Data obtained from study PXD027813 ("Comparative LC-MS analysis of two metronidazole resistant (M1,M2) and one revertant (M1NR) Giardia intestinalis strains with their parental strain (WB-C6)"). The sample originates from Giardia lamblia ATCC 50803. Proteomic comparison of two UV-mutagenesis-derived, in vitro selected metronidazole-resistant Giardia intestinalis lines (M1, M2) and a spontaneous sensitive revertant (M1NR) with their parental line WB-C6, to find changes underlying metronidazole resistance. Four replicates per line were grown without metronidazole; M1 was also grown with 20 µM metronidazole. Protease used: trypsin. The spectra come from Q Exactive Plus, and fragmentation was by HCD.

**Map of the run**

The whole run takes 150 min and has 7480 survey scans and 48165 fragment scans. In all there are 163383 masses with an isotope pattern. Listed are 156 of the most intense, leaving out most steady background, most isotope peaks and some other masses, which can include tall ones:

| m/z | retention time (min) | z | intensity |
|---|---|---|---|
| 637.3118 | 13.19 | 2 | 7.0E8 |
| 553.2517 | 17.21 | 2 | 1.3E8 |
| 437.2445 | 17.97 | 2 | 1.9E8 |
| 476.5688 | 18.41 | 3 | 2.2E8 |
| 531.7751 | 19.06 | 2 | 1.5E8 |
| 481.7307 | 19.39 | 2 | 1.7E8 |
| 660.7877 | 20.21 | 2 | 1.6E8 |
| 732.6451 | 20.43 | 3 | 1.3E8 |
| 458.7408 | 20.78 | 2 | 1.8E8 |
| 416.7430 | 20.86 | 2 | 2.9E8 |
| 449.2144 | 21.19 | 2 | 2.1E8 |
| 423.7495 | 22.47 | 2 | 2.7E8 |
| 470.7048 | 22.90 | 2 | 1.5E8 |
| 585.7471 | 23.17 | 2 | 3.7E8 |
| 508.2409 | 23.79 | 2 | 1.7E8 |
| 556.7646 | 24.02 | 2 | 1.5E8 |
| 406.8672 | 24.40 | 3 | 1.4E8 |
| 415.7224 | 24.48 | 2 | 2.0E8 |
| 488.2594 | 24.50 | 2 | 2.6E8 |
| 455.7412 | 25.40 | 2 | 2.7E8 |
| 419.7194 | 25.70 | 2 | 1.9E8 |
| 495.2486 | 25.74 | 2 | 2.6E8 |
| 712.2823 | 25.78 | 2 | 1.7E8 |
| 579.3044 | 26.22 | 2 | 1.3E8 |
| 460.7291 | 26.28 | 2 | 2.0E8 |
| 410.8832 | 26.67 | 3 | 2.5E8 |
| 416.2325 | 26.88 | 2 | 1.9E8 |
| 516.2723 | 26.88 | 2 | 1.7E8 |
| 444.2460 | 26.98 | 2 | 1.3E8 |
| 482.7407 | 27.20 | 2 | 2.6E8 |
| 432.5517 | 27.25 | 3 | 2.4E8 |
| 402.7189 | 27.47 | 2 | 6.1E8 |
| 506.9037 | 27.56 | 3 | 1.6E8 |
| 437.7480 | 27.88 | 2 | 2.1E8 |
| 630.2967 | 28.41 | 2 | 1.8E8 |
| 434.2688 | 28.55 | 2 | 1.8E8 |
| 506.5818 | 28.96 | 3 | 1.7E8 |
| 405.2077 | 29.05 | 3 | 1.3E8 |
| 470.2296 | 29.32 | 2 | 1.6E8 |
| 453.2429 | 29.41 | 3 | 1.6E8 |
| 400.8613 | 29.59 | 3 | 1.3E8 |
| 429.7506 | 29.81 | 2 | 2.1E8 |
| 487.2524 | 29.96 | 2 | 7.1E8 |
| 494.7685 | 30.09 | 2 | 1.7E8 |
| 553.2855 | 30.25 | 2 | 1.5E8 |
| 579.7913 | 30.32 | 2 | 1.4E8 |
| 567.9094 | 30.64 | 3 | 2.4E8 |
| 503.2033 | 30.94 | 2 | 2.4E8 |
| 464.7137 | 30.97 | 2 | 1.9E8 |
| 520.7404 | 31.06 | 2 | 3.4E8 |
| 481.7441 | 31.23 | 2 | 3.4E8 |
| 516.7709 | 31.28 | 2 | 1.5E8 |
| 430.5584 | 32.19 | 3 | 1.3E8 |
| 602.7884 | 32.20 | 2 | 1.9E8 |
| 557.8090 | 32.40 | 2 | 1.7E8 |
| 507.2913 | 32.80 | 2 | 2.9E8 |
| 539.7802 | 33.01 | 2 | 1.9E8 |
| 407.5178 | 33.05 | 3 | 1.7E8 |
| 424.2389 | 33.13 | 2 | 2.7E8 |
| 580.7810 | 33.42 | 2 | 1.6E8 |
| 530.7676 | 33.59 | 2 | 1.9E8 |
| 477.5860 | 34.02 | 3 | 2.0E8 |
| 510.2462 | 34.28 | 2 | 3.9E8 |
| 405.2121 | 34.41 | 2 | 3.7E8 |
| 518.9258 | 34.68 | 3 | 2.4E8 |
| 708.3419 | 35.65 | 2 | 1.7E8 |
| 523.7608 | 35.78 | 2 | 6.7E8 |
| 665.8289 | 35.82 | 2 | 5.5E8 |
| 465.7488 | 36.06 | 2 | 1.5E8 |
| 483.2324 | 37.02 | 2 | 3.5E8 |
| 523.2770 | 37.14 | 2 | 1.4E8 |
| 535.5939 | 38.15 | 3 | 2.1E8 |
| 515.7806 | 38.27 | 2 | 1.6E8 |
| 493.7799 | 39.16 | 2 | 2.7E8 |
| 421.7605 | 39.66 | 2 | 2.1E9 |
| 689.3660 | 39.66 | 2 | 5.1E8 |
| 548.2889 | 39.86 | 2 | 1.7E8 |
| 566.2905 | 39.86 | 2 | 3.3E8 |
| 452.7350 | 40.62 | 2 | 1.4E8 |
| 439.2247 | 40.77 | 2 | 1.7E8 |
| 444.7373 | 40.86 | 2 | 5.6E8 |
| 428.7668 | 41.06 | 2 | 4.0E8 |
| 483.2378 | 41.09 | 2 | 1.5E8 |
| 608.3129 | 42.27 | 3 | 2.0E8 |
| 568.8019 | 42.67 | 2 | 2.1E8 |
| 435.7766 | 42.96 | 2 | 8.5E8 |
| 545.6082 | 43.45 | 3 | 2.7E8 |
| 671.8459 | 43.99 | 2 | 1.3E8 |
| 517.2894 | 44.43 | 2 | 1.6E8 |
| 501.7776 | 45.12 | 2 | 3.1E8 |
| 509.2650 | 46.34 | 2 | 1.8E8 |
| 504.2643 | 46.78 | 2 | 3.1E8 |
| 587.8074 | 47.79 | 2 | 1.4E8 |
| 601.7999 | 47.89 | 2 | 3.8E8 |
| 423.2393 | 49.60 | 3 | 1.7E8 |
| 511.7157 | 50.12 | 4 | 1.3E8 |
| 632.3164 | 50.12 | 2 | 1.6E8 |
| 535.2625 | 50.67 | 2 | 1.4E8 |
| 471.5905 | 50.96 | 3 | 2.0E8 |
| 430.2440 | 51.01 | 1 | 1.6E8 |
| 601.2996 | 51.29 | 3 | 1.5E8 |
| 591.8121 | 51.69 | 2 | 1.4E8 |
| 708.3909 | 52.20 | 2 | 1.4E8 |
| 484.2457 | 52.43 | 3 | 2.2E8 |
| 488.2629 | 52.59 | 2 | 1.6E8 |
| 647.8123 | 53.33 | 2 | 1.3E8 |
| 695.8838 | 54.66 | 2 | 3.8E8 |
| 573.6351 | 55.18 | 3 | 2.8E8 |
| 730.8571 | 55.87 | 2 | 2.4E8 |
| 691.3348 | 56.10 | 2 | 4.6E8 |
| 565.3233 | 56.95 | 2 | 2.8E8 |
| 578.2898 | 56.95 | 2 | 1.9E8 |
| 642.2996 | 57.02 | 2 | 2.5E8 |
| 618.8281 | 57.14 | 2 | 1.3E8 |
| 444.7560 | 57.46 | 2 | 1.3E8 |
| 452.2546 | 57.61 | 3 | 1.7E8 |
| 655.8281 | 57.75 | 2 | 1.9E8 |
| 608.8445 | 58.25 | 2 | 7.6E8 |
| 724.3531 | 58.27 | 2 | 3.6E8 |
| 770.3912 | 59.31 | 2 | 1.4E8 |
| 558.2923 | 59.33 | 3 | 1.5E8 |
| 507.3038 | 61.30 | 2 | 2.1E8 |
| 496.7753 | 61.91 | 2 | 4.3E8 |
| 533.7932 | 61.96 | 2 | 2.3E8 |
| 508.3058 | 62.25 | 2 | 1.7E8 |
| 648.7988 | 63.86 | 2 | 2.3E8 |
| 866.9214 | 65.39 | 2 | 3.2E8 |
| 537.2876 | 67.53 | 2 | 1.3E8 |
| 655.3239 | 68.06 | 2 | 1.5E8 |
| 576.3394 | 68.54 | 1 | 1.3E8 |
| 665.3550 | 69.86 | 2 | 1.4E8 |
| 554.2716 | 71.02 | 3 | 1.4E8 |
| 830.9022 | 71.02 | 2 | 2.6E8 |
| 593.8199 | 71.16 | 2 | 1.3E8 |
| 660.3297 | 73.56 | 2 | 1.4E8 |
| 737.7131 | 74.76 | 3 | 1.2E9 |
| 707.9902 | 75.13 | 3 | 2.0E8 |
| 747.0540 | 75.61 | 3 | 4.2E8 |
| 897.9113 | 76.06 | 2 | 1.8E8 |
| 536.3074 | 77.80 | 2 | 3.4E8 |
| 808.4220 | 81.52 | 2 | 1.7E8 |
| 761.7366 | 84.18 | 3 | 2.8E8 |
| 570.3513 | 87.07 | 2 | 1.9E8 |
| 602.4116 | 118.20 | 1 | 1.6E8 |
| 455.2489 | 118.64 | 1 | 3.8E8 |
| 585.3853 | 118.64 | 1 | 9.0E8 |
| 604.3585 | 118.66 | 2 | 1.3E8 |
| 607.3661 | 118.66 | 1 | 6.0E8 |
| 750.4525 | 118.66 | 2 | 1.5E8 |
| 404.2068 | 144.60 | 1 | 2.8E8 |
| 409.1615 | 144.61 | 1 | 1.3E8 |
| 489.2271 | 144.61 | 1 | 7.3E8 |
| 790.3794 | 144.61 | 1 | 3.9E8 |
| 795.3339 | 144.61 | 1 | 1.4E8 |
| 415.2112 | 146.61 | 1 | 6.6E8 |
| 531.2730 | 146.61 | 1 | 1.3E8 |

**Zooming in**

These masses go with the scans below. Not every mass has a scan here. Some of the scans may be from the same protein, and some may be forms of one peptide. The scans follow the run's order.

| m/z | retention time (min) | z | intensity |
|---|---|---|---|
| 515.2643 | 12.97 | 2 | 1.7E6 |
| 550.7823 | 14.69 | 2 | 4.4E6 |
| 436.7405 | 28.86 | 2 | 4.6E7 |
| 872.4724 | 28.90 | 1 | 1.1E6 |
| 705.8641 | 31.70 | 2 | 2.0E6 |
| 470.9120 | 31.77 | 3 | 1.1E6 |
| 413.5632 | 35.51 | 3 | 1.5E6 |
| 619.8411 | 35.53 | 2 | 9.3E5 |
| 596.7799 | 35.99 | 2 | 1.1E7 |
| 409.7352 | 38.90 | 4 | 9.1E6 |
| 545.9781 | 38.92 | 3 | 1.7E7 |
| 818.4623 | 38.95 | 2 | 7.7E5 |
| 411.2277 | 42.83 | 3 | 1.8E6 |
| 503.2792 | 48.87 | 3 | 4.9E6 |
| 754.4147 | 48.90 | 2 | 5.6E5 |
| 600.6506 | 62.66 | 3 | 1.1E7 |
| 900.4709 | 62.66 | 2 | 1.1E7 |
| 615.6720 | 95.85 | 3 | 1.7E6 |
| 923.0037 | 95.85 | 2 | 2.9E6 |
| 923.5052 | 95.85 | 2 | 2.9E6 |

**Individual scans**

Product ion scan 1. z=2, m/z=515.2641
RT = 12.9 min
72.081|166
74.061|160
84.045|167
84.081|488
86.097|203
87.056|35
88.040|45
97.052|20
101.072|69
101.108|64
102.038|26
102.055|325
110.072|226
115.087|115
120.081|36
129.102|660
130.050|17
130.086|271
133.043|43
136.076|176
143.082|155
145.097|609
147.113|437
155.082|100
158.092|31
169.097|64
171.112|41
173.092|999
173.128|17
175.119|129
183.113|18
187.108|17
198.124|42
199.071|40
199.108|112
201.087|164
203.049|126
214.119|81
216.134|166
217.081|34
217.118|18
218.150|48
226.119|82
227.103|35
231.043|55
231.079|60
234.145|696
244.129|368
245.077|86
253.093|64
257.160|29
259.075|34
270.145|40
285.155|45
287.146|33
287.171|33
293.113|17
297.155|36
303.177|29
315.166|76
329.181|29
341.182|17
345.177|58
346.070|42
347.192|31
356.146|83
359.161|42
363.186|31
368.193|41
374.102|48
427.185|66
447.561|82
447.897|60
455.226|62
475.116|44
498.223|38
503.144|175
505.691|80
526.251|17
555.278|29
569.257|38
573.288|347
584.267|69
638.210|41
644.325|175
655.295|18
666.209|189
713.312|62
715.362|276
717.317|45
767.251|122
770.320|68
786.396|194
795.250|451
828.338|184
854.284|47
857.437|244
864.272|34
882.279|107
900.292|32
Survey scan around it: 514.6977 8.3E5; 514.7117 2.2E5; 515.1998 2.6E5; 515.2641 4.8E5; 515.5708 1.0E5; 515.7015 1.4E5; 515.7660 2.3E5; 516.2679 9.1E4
Leading candidate: TAAAAAPEEAK
Match confidence: 99%
Labelled peaks: b2 at 173.092, y1-H2O at 129.102, a2 at 145.097, imm. K-NH3 at 84.081, y1 at 147.113, b3 at 244.129, y5 at 573.288, imm. E at 102.055, y7 at 715.362, y1-NH3 at 130.086, y9 at 857.437, y8 at 786.396, y6 at 644.325, imm. E-H2O at 84.045, a3 at 216.134, a1 at 74.061, b2-H2O at 155.082, internal-PEE at 356.146, b3-H2O at 226.119, internal-AAA at 214.119, b4 at 315.166, internal-APEE at 427.185, imm. K at 101.108, y2 at 218.150, internal-AAAA at 285.155, b5-H2O at 368.193, b4-H2O at 297.155, y5(2+) at 287.146, a4 at 287.171, y3 at 347.192, y3-H2O at 329.181, y5-H2O at 555.278

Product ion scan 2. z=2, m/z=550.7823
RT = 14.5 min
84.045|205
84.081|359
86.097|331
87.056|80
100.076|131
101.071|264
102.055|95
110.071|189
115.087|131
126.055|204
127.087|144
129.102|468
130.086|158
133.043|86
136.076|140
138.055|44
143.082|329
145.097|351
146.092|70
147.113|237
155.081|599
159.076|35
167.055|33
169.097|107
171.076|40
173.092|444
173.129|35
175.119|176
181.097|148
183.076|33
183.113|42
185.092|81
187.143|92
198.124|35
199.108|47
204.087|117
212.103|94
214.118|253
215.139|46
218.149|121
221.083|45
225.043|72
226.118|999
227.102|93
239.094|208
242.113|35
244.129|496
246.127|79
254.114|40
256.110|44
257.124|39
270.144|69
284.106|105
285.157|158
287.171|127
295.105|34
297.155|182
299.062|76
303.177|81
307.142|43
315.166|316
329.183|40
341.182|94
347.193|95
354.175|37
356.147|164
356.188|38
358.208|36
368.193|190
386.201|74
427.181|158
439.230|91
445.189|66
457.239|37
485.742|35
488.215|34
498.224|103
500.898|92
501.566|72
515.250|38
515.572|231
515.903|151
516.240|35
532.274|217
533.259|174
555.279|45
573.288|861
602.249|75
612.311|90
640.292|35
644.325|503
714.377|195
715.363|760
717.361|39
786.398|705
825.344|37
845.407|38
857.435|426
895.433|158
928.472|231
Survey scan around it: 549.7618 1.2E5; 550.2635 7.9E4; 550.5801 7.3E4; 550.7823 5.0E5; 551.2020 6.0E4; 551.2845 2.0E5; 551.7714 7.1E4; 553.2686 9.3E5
Against scan 1, the neutral mass is about 71.04 Da heavier. Recurring here: scan 1's y1, y2, y3, y5, y6, y7, y8 and y9. Shifted by that mass: that scan's b2 to 244.129 (b3 here), b3 to 315.166 (b4 here), b4 to 386.201 (b5 here).
Leading candidate: ATAAAAAPEEAK
Match confidence: 99%
Labelled peaks: b3-H2O at 226.118, y5 at 573.288, y7 at 715.363, y8 at 786.398, b2-H2O at 155.081, y6 at 644.325, b3 at 244.129, y1-H2O at 129.102, b2 at 173.092, y9 at 857.435, imm. K-NH3 at 84.081, a2 at 145.097, internal-AA at 143.082, b4 at 315.166, internal-AAA at 214.118, y1 at 147.113, y10 at 928.472, imm. E-H2O at 84.045, b5-H2O at 368.193, b4-H2O at 297.155, internal-PEE at 356.147, internal-APEE at 427.181, internal-AAAA at 285.157, y1-NH3 at 130.086, internal-AA-CO at 115.087, a4 at 287.171, y2 at 218.149, internal-AP at 169.097, y3 at 347.193, imm. E at 102.055, internal-PE at 227.102, b6-H2O at 439.230, b5 at 386.201, internal-PE-CO at 199.108, y5-H2O at 555.279, y3-H2O at 329.183, b6 at 457.239, a5 at 358.208

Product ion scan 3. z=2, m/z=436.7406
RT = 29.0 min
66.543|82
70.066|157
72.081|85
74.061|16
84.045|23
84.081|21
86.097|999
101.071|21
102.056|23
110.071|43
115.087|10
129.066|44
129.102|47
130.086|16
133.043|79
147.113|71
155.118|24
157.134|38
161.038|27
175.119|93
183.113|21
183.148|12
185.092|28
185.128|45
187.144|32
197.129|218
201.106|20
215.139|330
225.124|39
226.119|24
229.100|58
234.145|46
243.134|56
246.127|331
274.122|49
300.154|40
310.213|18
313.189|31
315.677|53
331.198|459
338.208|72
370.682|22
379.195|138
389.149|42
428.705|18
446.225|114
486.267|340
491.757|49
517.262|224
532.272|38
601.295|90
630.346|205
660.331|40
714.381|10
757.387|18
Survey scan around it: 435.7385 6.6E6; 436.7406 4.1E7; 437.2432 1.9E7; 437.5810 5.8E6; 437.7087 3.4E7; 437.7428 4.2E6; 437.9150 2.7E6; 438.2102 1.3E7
Leading candidate: EILADPSK
Match confidence: 99%
Labelled peaks: imm. L/I at 86.097, y3 at 331.198, a2 at 215.139, y5 at 517.262, y6 at 630.346, imm. P at 70.066, y4 at 446.225, b3-H2O at 338.208, y1 at 147.113, b2 at 243.134, y6(2+) at 315.677, y1-H2O at 129.102, y2 at 234.145, internal-LA at 185.128, internal-LAD at 300.154, b2-H2O at 225.124, internal-LA-CO at 157.134, y3-H2O at 313.189, internal-PS at 185.092, imm. E-H2O at 84.045, a1 at 102.056, imm. K-NH3 at 84.081, y1-NH3 at 130.086
Probable co-eluting peptide: C(+57.02)LDPVDR, 2+, precursor 437.71. Ions: y1 at 175.119, b2 at 274.122, b3 at 389.149, y4 at 486.267, y5 at 601.295, y6 at 714.381

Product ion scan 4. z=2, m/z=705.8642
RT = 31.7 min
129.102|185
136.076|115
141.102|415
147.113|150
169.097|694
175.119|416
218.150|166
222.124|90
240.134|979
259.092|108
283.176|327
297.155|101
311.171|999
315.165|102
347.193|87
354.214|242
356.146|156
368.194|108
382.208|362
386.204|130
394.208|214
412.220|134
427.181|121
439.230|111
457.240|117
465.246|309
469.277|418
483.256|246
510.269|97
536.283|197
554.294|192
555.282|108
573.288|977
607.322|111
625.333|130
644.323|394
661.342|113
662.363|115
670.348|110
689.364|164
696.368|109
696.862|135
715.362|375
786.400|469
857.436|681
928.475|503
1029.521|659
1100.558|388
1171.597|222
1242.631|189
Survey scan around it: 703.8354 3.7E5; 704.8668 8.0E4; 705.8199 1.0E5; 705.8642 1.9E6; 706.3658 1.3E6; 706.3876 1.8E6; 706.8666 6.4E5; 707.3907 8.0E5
Compared with scan 2, this peptide measures about 310.16 Da heavier. The peaks in common include scan 2's y2, y3, y5, y6, y7, y8, y9 and y10. Moved by the same mass: scan 2's b2 to 483.256 (b6 here), b3 to 554.294 (b7 here), b4 to 625.333 (b8 here), b5 to 696.368 (b9 here).
Leading candidate: APAAATAAAAAPEEAK
Match confidence: 99%
Labelled peaks: b4 at 311.171, b3 at 240.134, y5 at 573.288, b2 at 169.097, y9 at 857.436, y11 at 1029.521, y10 at 928.475, y8 at 786.400, a2 at 141.102, y6 at 644.323, y12 at 1100.558, y7 at 715.362, b5 at 382.208, a4 at 283.176, b6-H2O at 465.246, b6 at 483.256, a5 at 354.214, y13 at 1171.597, b7-H2O at 536.283, b7 at 554.294, y14 at 1242.631, y1-H2O at 129.102, y2 at 218.150, internal-PEE at 356.146, y1 at 147.113, prec-H2O(2+) at 696.862, internal-PAAAT at 412.220, b8 at 625.333, internal-APEE at 427.181, y15-H2O(2+) at 661.342, b8-H2O at 607.322, y15(2+) at 670.348, b9 at 696.368, internal-EE at 259.092, y5-H2O at 555.282, internal-AAAT at 315.165, b3-H2O at 222.124, y3 at 347.193

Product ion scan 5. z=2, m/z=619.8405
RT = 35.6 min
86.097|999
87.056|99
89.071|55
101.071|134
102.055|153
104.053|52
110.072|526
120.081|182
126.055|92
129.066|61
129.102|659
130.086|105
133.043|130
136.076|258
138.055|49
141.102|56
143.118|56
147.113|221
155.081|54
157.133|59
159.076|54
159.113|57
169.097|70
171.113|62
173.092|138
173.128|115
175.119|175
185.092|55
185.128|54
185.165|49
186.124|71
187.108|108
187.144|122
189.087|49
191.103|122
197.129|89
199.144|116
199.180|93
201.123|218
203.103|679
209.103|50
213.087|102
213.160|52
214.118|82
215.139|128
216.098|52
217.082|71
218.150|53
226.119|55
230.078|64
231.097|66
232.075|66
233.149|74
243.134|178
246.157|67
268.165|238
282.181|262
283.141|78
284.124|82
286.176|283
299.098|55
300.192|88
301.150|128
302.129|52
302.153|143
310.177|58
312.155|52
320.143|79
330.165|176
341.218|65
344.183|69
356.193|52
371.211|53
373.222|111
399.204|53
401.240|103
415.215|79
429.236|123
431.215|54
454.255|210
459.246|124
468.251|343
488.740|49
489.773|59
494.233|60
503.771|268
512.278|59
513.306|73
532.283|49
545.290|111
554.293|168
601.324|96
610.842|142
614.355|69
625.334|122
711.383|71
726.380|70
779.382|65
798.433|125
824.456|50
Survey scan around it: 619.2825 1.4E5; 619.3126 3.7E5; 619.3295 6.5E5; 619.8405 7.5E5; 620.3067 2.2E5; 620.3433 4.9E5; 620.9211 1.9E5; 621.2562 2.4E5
Leading candidate: KGDIVTPSHATL
Match confidence: 99%
Labelled peaks: imm. L/I at 86.097, imm. H at 110.072, b9(2+) at 468.251, y3-H2O at 286.176, b10(2+) at 503.771, b11(2+) at 554.293, prec-H2O(2+) at 610.842, y2-H2O at 215.139, b3 at 301.150, b8 at 798.433, b9-H2O(2+) at 459.246, internal-DIVT at 429.236, y6 at 625.334, b11-H2O(2+) at 545.290, b3-NH3 at 284.124, b3-H2O at 283.141, y2 at 233.149, b5 at 513.306, b2 at 186.124, b2-NH3 at 169.097, y7 at 726.380, b6 at 614.355, internal-PSHAT at 494.233

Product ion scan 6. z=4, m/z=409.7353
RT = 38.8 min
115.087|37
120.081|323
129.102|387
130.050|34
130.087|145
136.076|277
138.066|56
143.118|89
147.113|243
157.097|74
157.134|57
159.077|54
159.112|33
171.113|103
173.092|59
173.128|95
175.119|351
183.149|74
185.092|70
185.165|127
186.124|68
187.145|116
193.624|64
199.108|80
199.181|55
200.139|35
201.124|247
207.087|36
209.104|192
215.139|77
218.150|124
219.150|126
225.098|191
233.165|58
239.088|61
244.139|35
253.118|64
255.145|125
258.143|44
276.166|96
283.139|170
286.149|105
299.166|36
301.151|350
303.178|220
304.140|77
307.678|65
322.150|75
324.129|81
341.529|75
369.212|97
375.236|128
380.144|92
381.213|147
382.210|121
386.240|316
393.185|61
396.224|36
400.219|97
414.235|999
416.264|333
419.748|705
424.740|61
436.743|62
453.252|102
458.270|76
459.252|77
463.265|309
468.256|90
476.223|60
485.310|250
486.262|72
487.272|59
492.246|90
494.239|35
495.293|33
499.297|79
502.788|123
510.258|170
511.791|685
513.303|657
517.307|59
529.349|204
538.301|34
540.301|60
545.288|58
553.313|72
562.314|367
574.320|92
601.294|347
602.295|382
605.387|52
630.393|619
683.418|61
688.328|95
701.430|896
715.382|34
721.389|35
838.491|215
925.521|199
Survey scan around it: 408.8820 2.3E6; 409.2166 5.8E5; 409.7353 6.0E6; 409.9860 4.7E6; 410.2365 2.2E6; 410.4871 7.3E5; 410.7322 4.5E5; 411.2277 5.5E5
Against scan 5, this peptide measures about 397.25 Da heavier. The peaks in common include that scan's b2, b3, b5 and b9(2+). Moved by the same mass: that scan's y2 to 630.393 (y5 here).
Leading candidate: KGDIVTPSHATLLQR
Match confidence: 99%
Labelled peaks: b4 at 414.235, y6 at 701.430, y7(2+) at 419.748, y9(2+) at 511.791, b5 at 513.303, y5 at 630.393, y10(2+) at 562.314, y1 at 175.119, b3 at 301.151, y3 at 416.264, a4 at 386.240, y8(2+) at 463.265, a5 at 485.310, internal-VT at 201.124, y2 at 303.178, y7 at 838.491, y4 at 529.349, y8 at 925.521, internal-HA at 209.104, internal-SH at 225.098, b3-H2O at 283.139, y9-H2O(2+) at 502.788, internal-TL-CO at 187.145, y2-NH3 at 286.149, internal-VT-CO at 173.128, b9(2+) at 468.256, b4-NH3(2+) at 199.108, internal-PSH-H2O at 304.140, internal-TL at 215.139, y9(3+) at 341.529, internal-PSH at 322.150, internal-PS-CO at 157.097, y10-H2O(2+) at 553.313, internal-PS at 185.092, b2 at 186.124, b6(2+) at 307.678, internal-PSHA at 393.185, y6-H2O at 683.418, internal-AT at 173.092, b11-H2O(2+) at 545.288, internal-SH-H2O at 207.087, b4-H2O at 396.224, b6-NH3(2+) at 299.166, internal-PSHAT at 494.239, b5-H2O at 495.293

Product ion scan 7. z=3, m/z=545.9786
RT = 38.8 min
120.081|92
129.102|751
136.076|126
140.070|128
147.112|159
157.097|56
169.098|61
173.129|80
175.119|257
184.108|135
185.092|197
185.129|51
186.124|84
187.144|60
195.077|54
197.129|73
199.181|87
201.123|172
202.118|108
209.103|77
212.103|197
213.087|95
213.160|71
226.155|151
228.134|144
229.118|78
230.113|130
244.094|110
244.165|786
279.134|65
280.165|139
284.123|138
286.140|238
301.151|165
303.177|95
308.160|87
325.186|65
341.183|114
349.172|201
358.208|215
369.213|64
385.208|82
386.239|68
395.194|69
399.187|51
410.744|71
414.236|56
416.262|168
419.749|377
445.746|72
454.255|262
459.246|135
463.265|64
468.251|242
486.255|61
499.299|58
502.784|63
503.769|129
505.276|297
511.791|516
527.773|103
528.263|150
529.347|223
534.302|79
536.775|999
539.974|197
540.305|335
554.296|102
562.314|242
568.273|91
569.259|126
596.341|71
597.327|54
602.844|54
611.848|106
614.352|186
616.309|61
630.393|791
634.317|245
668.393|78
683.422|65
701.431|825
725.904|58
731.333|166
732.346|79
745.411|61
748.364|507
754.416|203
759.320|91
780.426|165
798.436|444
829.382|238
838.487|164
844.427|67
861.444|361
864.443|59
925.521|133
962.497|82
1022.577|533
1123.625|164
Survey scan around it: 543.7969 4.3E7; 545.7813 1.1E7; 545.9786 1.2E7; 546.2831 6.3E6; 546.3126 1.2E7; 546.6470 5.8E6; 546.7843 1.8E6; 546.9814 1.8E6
The same neutral mass as scan 6, at another charge and at about the same time. Recurring here: scan 6's y5, y6, y7, y7(2+), y8, y8(2+), y9(2+) and y10(2+).
Leading candidate: KGDIVTPSHATLLQR
Match confidence: 99%
Labelled peaks: y6 at 701.431, y5 at 630.393, y9 at 1022.577, y9(2+) at 511.791, b8 at 798.436, y7(2+) at 419.749, prec-NH3(3+) at 540.305, y8-H2O(2+) at 454.255, y1 at 175.119, y10(2+) at 562.314, b9(2+) at 468.251, internal-GDI at 286.140, y4 at 529.347, y14(2+) at 754.416, prec-H2O(3+) at 539.974, internal-PS at 185.092, b6 at 614.352, internal-VT at 201.123, y3 at 416.262, b3 at 301.151, b8-H2O at 780.426, y10 at 1123.625, y7 at 838.487, b3-NH3 at 284.123, b9-H2O(2+) at 459.246, y8 at 925.521, b10(2+) at 503.769, y11(2+) at 611.848, b11(2+) at 554.296, y2 at 303.177, b2 at 186.124, internal-GDIV at 385.208, internal-VT-CO at 173.129, y12(2+) at 668.393, internal-DI at 229.118, internal-HA at 209.103, internal-IV at 213.160, y7-H2O(2+) at 410.744, b6-H2O at 596.341, a4 at 386.239, y6-H2O at 683.422, y8(2+) at 463.265, y9-H2O(2+) at 502.784, y14-H2O(2+) at 745.411, b2-NH3 at 169.098, y13(2+) at 725.904, internal-PS-CO at 157.097, b4 at 414.236, b6-NH3 at 597.327, y11-H2O(2+) at 602.844

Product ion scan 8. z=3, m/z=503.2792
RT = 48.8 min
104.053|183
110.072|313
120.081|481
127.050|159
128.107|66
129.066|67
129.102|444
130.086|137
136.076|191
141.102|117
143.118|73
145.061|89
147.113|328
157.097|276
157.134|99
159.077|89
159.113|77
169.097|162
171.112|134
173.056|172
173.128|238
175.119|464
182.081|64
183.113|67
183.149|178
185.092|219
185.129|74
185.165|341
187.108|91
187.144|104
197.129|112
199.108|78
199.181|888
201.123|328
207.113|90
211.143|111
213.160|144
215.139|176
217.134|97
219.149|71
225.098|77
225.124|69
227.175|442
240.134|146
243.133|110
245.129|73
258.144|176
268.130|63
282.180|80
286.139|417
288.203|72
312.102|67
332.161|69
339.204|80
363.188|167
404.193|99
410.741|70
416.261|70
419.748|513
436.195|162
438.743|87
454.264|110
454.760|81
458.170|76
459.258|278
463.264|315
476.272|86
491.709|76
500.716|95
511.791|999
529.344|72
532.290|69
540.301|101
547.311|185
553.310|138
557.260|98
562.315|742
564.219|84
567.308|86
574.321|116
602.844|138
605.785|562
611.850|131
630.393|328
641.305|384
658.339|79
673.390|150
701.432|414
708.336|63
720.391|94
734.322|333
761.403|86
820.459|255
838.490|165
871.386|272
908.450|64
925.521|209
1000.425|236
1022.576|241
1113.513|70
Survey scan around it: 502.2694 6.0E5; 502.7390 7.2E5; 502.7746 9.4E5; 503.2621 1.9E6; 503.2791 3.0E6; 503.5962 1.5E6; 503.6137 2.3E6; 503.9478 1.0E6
Compared with scan 6, the neutral mass is about 128.10 Da lighter. The peaks in common include that scan's y5, y6, y7, y7(2+), y8, y8(2+), y9(2+) and y10(2+). Moved by the same mass: scan 6's b3 to 173.056 (b2 here), b4 to 286.139 (b3 here).
Leading candidate: GDIVTPSHATLLQR
Match confidence: 99%
Labelled peaks: y9(2+) at 511.791, y10(2+) at 562.315, y7(2+) at 419.748, y1 at 175.119, b3 at 286.139, y6 at 701.432, y5 at 630.393, y8(2+) at 463.264, imm. H at 110.072, y9 at 1022.576, y8 at 925.521, a3 at 258.144, b2 at 173.056, y7 at 838.490, y10-H2O(2+) at 553.310, y11-H2O(2+) at 602.844, y11(2+) at 611.850, y8-H2O(2+) at 454.264, a2 at 145.061, y4 at 529.344, y7-H2O(2+) at 410.741, y3 at 416.261, b3-H2O at 268.130

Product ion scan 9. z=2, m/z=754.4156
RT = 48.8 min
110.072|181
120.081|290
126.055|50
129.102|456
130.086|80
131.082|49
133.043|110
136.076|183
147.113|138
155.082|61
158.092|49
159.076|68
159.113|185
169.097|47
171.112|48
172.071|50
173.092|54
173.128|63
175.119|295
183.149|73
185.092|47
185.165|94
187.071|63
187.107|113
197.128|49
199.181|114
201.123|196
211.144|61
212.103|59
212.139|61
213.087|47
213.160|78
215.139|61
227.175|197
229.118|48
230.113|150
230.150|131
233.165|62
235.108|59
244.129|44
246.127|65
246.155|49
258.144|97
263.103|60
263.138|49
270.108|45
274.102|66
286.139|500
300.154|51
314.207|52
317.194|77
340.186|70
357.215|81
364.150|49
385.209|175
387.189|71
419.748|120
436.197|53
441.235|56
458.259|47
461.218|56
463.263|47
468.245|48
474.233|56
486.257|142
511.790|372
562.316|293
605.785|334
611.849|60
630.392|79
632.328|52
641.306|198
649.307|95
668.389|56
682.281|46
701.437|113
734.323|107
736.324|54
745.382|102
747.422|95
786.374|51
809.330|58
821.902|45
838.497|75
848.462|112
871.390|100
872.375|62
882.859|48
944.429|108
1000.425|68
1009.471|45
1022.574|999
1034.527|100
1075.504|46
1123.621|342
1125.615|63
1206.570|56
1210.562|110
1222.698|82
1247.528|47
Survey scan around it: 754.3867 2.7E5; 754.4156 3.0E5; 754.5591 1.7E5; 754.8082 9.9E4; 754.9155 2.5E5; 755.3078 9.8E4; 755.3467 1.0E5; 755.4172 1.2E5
The same neutral mass as scan 8, at another charge and at about the same time. The peaks in common include scan 8's y6, y7, y7(2+), y8(2+), y9, y9(2+), y10(2+) and y11(2+).
Leading candidate: GDIVTPSHATLLQR
Match confidence: 99%
Labelled peaks: y9 at 1022.574, b3 at 286.139, y9(2+) at 511.790, y10 at 1123.621, y1 at 175.119, y10(2+) at 562.316, imm. H at 110.072, b4 at 385.209, b5 at 486.257, y7(2+) at 419.748, y6 at 701.437, a3 at 258.144, y11 at 1222.698, a4 at 357.215, y5 at 630.392, y7 at 838.497, y11(2+) at 611.849, y12(2+) at 668.389, internal-IVT at 314.207, y1-NH3 at 158.092, b5-H2O at 468.245, y8(2+) at 463.263, a5 at 458.259

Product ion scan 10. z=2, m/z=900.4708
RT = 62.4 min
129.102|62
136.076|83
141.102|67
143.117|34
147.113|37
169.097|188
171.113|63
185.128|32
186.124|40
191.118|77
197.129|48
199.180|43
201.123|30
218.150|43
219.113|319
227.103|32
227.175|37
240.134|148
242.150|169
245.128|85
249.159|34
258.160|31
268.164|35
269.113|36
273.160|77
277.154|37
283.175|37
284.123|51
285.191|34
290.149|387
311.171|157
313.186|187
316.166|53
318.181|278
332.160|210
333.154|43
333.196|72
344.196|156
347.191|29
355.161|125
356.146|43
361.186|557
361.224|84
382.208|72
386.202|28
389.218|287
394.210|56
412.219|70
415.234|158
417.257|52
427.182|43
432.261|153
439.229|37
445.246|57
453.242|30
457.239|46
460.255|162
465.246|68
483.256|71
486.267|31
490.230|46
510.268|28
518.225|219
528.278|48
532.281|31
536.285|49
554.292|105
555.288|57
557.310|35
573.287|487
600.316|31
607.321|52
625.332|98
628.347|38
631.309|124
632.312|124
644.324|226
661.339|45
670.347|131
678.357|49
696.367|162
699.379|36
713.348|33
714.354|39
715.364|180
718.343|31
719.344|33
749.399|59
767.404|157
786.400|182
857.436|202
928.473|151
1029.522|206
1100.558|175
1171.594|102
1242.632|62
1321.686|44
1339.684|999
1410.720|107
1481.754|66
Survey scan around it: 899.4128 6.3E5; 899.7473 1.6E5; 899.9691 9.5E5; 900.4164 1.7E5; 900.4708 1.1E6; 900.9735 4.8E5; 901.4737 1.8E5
Leading candidate: FAVAAPAAATAAAAAPEEAK with an M+1 precursor
Match confidence: 99%
Labelled peaks: y15 at 1339.684, y5 at 573.287, b2 at 219.113, b4 at 389.218, b3 at 318.181, y6 at 644.324, y11 at 1029.522, y9 at 857.436, internal-AP at 169.097, internal-AVAA at 313.186, y8 at 786.400, y7 at 715.364, y12 at 1100.558, internal-AVA at 242.150, b5 at 460.255, internal-AAPA at 311.171, a5 at 432.261, y10 at 928.473, internal-AAP at 240.134, y15(2+) at 670.347, y16 at 1410.720, y13 at 1171.594, a4 at 361.224, a2 at 191.118, internal-PAAATA at 483.256, internal-PAAAT at 412.219, internal-AP-CO at 141.102, y17 at 1481.754, internal-AV at 171.113, y1-H2O at 129.102, y14 at 1242.632, y15-H2O(2+) at 661.339, y2 at 218.150, internal-PEE at 356.146, internal-APEE at 427.182, b7 at 628.347, y1 at 147.113, b8 at 699.379, b6 at 557.310, internal-AV-CO at 143.117, internal-PE at 227.103, y2-NH3 at 201.123, y3 at 347.191

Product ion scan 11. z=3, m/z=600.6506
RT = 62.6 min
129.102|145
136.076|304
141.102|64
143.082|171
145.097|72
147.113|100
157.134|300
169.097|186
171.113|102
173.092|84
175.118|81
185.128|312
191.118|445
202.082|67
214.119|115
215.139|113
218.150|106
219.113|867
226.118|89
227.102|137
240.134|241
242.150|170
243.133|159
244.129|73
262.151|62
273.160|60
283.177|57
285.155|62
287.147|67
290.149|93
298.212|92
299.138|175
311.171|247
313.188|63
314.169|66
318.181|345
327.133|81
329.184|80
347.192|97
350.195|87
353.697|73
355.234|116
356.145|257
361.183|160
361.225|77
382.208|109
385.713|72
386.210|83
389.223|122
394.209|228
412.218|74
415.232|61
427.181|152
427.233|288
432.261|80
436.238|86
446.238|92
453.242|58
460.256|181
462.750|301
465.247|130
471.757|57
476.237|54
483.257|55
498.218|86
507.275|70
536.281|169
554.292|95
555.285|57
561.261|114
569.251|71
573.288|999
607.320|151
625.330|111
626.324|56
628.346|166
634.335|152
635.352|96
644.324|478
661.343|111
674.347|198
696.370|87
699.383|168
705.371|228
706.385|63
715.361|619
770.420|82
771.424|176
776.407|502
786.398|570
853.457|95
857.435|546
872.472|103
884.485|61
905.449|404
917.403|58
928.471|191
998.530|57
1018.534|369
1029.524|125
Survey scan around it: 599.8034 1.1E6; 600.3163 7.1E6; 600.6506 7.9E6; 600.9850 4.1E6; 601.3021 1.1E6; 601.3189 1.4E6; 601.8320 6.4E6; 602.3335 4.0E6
Leading candidate: FAVAAPAAATAAAAAPEEAK with an M+1 precursor
Match confidence: 99%
Labelled peaks: y5 at 573.288, b2 at 219.113, y7 at 715.361, y8 at 786.398, y9 at 857.435, y6 at 644.324, a2 at 191.118, b3 at 318.181, internal-PEE at 356.145, internal-AAPA at 311.171, internal-AAP at 240.134, y10 at 928.471, b5 at 460.256, b9 isotope at 771.424, internal-AVA at 242.150, b8 at 699.383, b7 at 628.346, internal-APEE at 427.181, y1-H2O at 129.102, y11 at 1029.524, internal-AAA at 214.119, y15-H2O(2+) at 661.343, y2 at 218.150, y1 at 147.113, y3 at 347.192, b10-H2O at 853.457, internal-AAT-H2O at 226.118, b9 at 770.420, y3-H2O at 329.184, a5 at 432.261, internal-PAAAT at 412.218, internal-AAT at 244.129, y5(2+) at 287.147, internal-AVAA at 313.188, internal-AAAA at 285.155, internal-PAAATA at 483.257, y4 at 476.237

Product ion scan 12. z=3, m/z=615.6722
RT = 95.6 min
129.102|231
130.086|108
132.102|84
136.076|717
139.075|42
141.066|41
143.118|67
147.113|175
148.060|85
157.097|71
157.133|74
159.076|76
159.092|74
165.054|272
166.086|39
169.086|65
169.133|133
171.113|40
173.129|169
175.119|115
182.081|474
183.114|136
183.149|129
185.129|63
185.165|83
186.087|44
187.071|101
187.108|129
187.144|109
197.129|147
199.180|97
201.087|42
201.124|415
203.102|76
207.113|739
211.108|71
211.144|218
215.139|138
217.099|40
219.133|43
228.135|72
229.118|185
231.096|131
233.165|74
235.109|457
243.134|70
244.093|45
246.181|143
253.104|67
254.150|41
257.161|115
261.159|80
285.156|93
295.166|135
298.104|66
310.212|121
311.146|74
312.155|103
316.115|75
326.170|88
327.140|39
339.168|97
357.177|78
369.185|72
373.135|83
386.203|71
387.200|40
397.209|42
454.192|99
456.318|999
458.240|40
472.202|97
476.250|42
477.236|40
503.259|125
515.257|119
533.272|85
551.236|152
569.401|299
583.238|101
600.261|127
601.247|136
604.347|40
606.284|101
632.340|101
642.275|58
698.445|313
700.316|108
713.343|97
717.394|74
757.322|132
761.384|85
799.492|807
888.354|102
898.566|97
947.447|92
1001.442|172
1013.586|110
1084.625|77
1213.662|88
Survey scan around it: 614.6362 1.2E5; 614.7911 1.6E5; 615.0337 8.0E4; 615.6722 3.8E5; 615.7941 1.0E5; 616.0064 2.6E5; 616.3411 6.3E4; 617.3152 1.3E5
Leading candidate: SFIGAGVEADVTEIPLVK
Match confidence: 99%
Labelled peaks: y4 at 456.318, y7 at 799.492, a2 at 207.113, b2 at 235.109, y6 at 698.445, y5 at 569.401, y1-H2O at 129.102, y1 at 147.113, y2 at 246.181, internal-PLV at 310.212, b6-H2O at 515.257, y9 at 1013.586, y1-NH3 at 130.086, b7 at 632.340, y8 at 898.566, internal-GAGV at 285.156, b10 at 947.447, y11 at 1213.662, b6 at 533.272, b8 at 761.384, internal-AGVE at 357.177, y10 at 1084.625, internal-EAD at 316.115, internal-AGV at 228.135, internal-EAD-H2O at 298.104, internal-GAG at 186.087, b5 at 476.250, a7 at 604.347, b5-H2O at 458.240, b4-H2O at 387.200, b2-H2O at 217.099

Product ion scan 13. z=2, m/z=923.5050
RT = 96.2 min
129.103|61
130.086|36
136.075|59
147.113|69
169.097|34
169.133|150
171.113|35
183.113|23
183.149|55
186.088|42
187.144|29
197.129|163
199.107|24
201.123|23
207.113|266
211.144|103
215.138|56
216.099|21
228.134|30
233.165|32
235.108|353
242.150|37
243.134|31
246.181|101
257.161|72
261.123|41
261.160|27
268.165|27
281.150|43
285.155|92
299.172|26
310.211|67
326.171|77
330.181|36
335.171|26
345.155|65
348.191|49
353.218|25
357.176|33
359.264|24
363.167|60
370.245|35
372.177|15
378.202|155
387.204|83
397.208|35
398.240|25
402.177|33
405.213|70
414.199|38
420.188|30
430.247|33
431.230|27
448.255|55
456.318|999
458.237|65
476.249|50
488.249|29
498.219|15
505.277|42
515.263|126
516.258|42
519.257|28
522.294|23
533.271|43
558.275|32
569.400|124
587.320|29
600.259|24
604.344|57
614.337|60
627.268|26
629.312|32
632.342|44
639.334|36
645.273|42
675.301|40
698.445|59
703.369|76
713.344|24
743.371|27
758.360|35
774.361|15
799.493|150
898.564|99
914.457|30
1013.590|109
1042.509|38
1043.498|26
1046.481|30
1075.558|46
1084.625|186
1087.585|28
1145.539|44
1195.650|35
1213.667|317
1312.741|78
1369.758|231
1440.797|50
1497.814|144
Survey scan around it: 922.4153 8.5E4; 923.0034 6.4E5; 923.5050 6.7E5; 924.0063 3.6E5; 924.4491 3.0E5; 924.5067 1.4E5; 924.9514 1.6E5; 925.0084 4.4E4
Leading candidate: SFIGAGVEADVTEIPLVK with an M+1 precursor
Match confidence: 99%
Labelled peaks: y4 at 456.318, b2 at 235.108, y11 at 1213.667, a2 at 207.113, y13 at 1369.758, y10 at 1084.625, y7 at 799.493, y15 at 1497.814, b6-H2O at 515.263, y5 at 569.400, y9 at 1013.590, internal-IP at 211.144, y2 at 246.181, y8 at 898.564, internal-GAGV at 285.155, b4-H2O at 387.204, y12 at 1312.741, b4 at 405.213, y1 at 147.113, internal-PLV at 310.211, b5-H2O at 458.237, y1-H2O at 129.103, y6 at 698.445, a7 at 604.344, internal-EI-CO at 215.138, internal-IP-CO at 183.149, a5 at 448.255, b5 at 476.249, y14 at 1440.797, b3 at 348.191, b7 at 632.342, b6 at 533.271, a6 at 505.277, internal-GAG at 186.088, internal-IGA at 242.150, y1-NH3 at 130.086, b3-H2O at 330.181, internal-IG at 171.113, y11-H2O at 1195.650, internal-AGVE at 357.176, internal-FI-CO at 233.165, internal-EI at 243.134, internal-AGV at 228.134, b8-H2O at 743.371, internal-FI at 261.160, internal-IGAG at 299.172, y3 at 359.264, internal-VT at 201.123, internal-VT-H2O at 183.113

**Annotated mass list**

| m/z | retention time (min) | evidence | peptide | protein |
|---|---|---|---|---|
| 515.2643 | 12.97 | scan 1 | TAAAAAPEEAK | 60S acidic ribosomal protein P0 (A8BNT0) |
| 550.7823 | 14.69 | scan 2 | ATAAAAAPEEAK | 60S acidic ribosomal protein P0 (A8BNT0) |
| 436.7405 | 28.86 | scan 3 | EILADPSK | 60S acidic ribosomal protein P0 (A8BNT0) |
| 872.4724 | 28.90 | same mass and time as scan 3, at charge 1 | EILADPSK | 60S acidic ribosomal protein P0 (A8BNT0) |
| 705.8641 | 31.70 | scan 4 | APAAATAAAAAPEEAK | 60S acidic ribosomal protein P0 (A8BNT0) |
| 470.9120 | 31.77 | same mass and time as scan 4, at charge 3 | APAAATAAAAAPEEAK | 60S acidic ribosomal protein P0 (A8BNT0) |
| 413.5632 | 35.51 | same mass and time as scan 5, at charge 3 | KGDIVTPSHATL | 60S acidic ribosomal protein P0 (A8BNT0) |
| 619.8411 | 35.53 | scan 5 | KGDIVTPSHATL | 60S acidic ribosomal protein P0 (A8BNT0) |
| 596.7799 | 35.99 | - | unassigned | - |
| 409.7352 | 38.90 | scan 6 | KGDIVTPSHATLLQR | 60S acidic ribosomal protein P0 (A8BNT0) |
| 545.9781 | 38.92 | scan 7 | KGDIVTPSHATLLQR | 60S acidic ribosomal protein P0 (A8BNT0) |
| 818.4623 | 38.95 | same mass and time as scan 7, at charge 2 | KGDIVTPSHATLLQR | 60S acidic ribosomal protein P0 (A8BNT0) |
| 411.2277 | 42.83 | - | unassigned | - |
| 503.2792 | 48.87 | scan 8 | GDIVTPSHATLLQR | 60S acidic ribosomal protein P0 (A8BNT0) |
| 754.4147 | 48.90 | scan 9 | GDIVTPSHATLLQR | 60S acidic ribosomal protein P0 (A8BNT0) |
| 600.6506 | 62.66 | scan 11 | FAVAAPAAATAAAAAPEEAK with an M+1 precursor | 60S acidic ribosomal protein P0 (A8BNT0) |
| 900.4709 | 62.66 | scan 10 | FAVAAPAAATAAAAAPEEAK with an M+1 precursor | 60S acidic ribosomal protein P0 (A8BNT0) |
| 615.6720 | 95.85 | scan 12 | SFIGAGVEADVTEIPLVK | 60S acidic ribosomal protein P0 (A8BNT0) |
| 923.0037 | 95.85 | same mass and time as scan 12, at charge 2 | SFIGAGVEADVTEIPLVK | 60S acidic ribosomal protein P0 (A8BNT0) |
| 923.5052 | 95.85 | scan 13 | SFIGAGVEADVTEIPLVK with an M+1 precursor | 60S acidic ribosomal protein P0 (A8BNT0) |

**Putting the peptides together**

- Scans 1, 2, 3, 4, 5, 6, 7, 8, 9, 10, 11, 12 and 13: 9 peptides of 60S acidic ribosomal protein P0 (GL50803_0017054, A8BNT0). These scans cover residues 164-178, 248-265 and 269-296 of its 326 residues.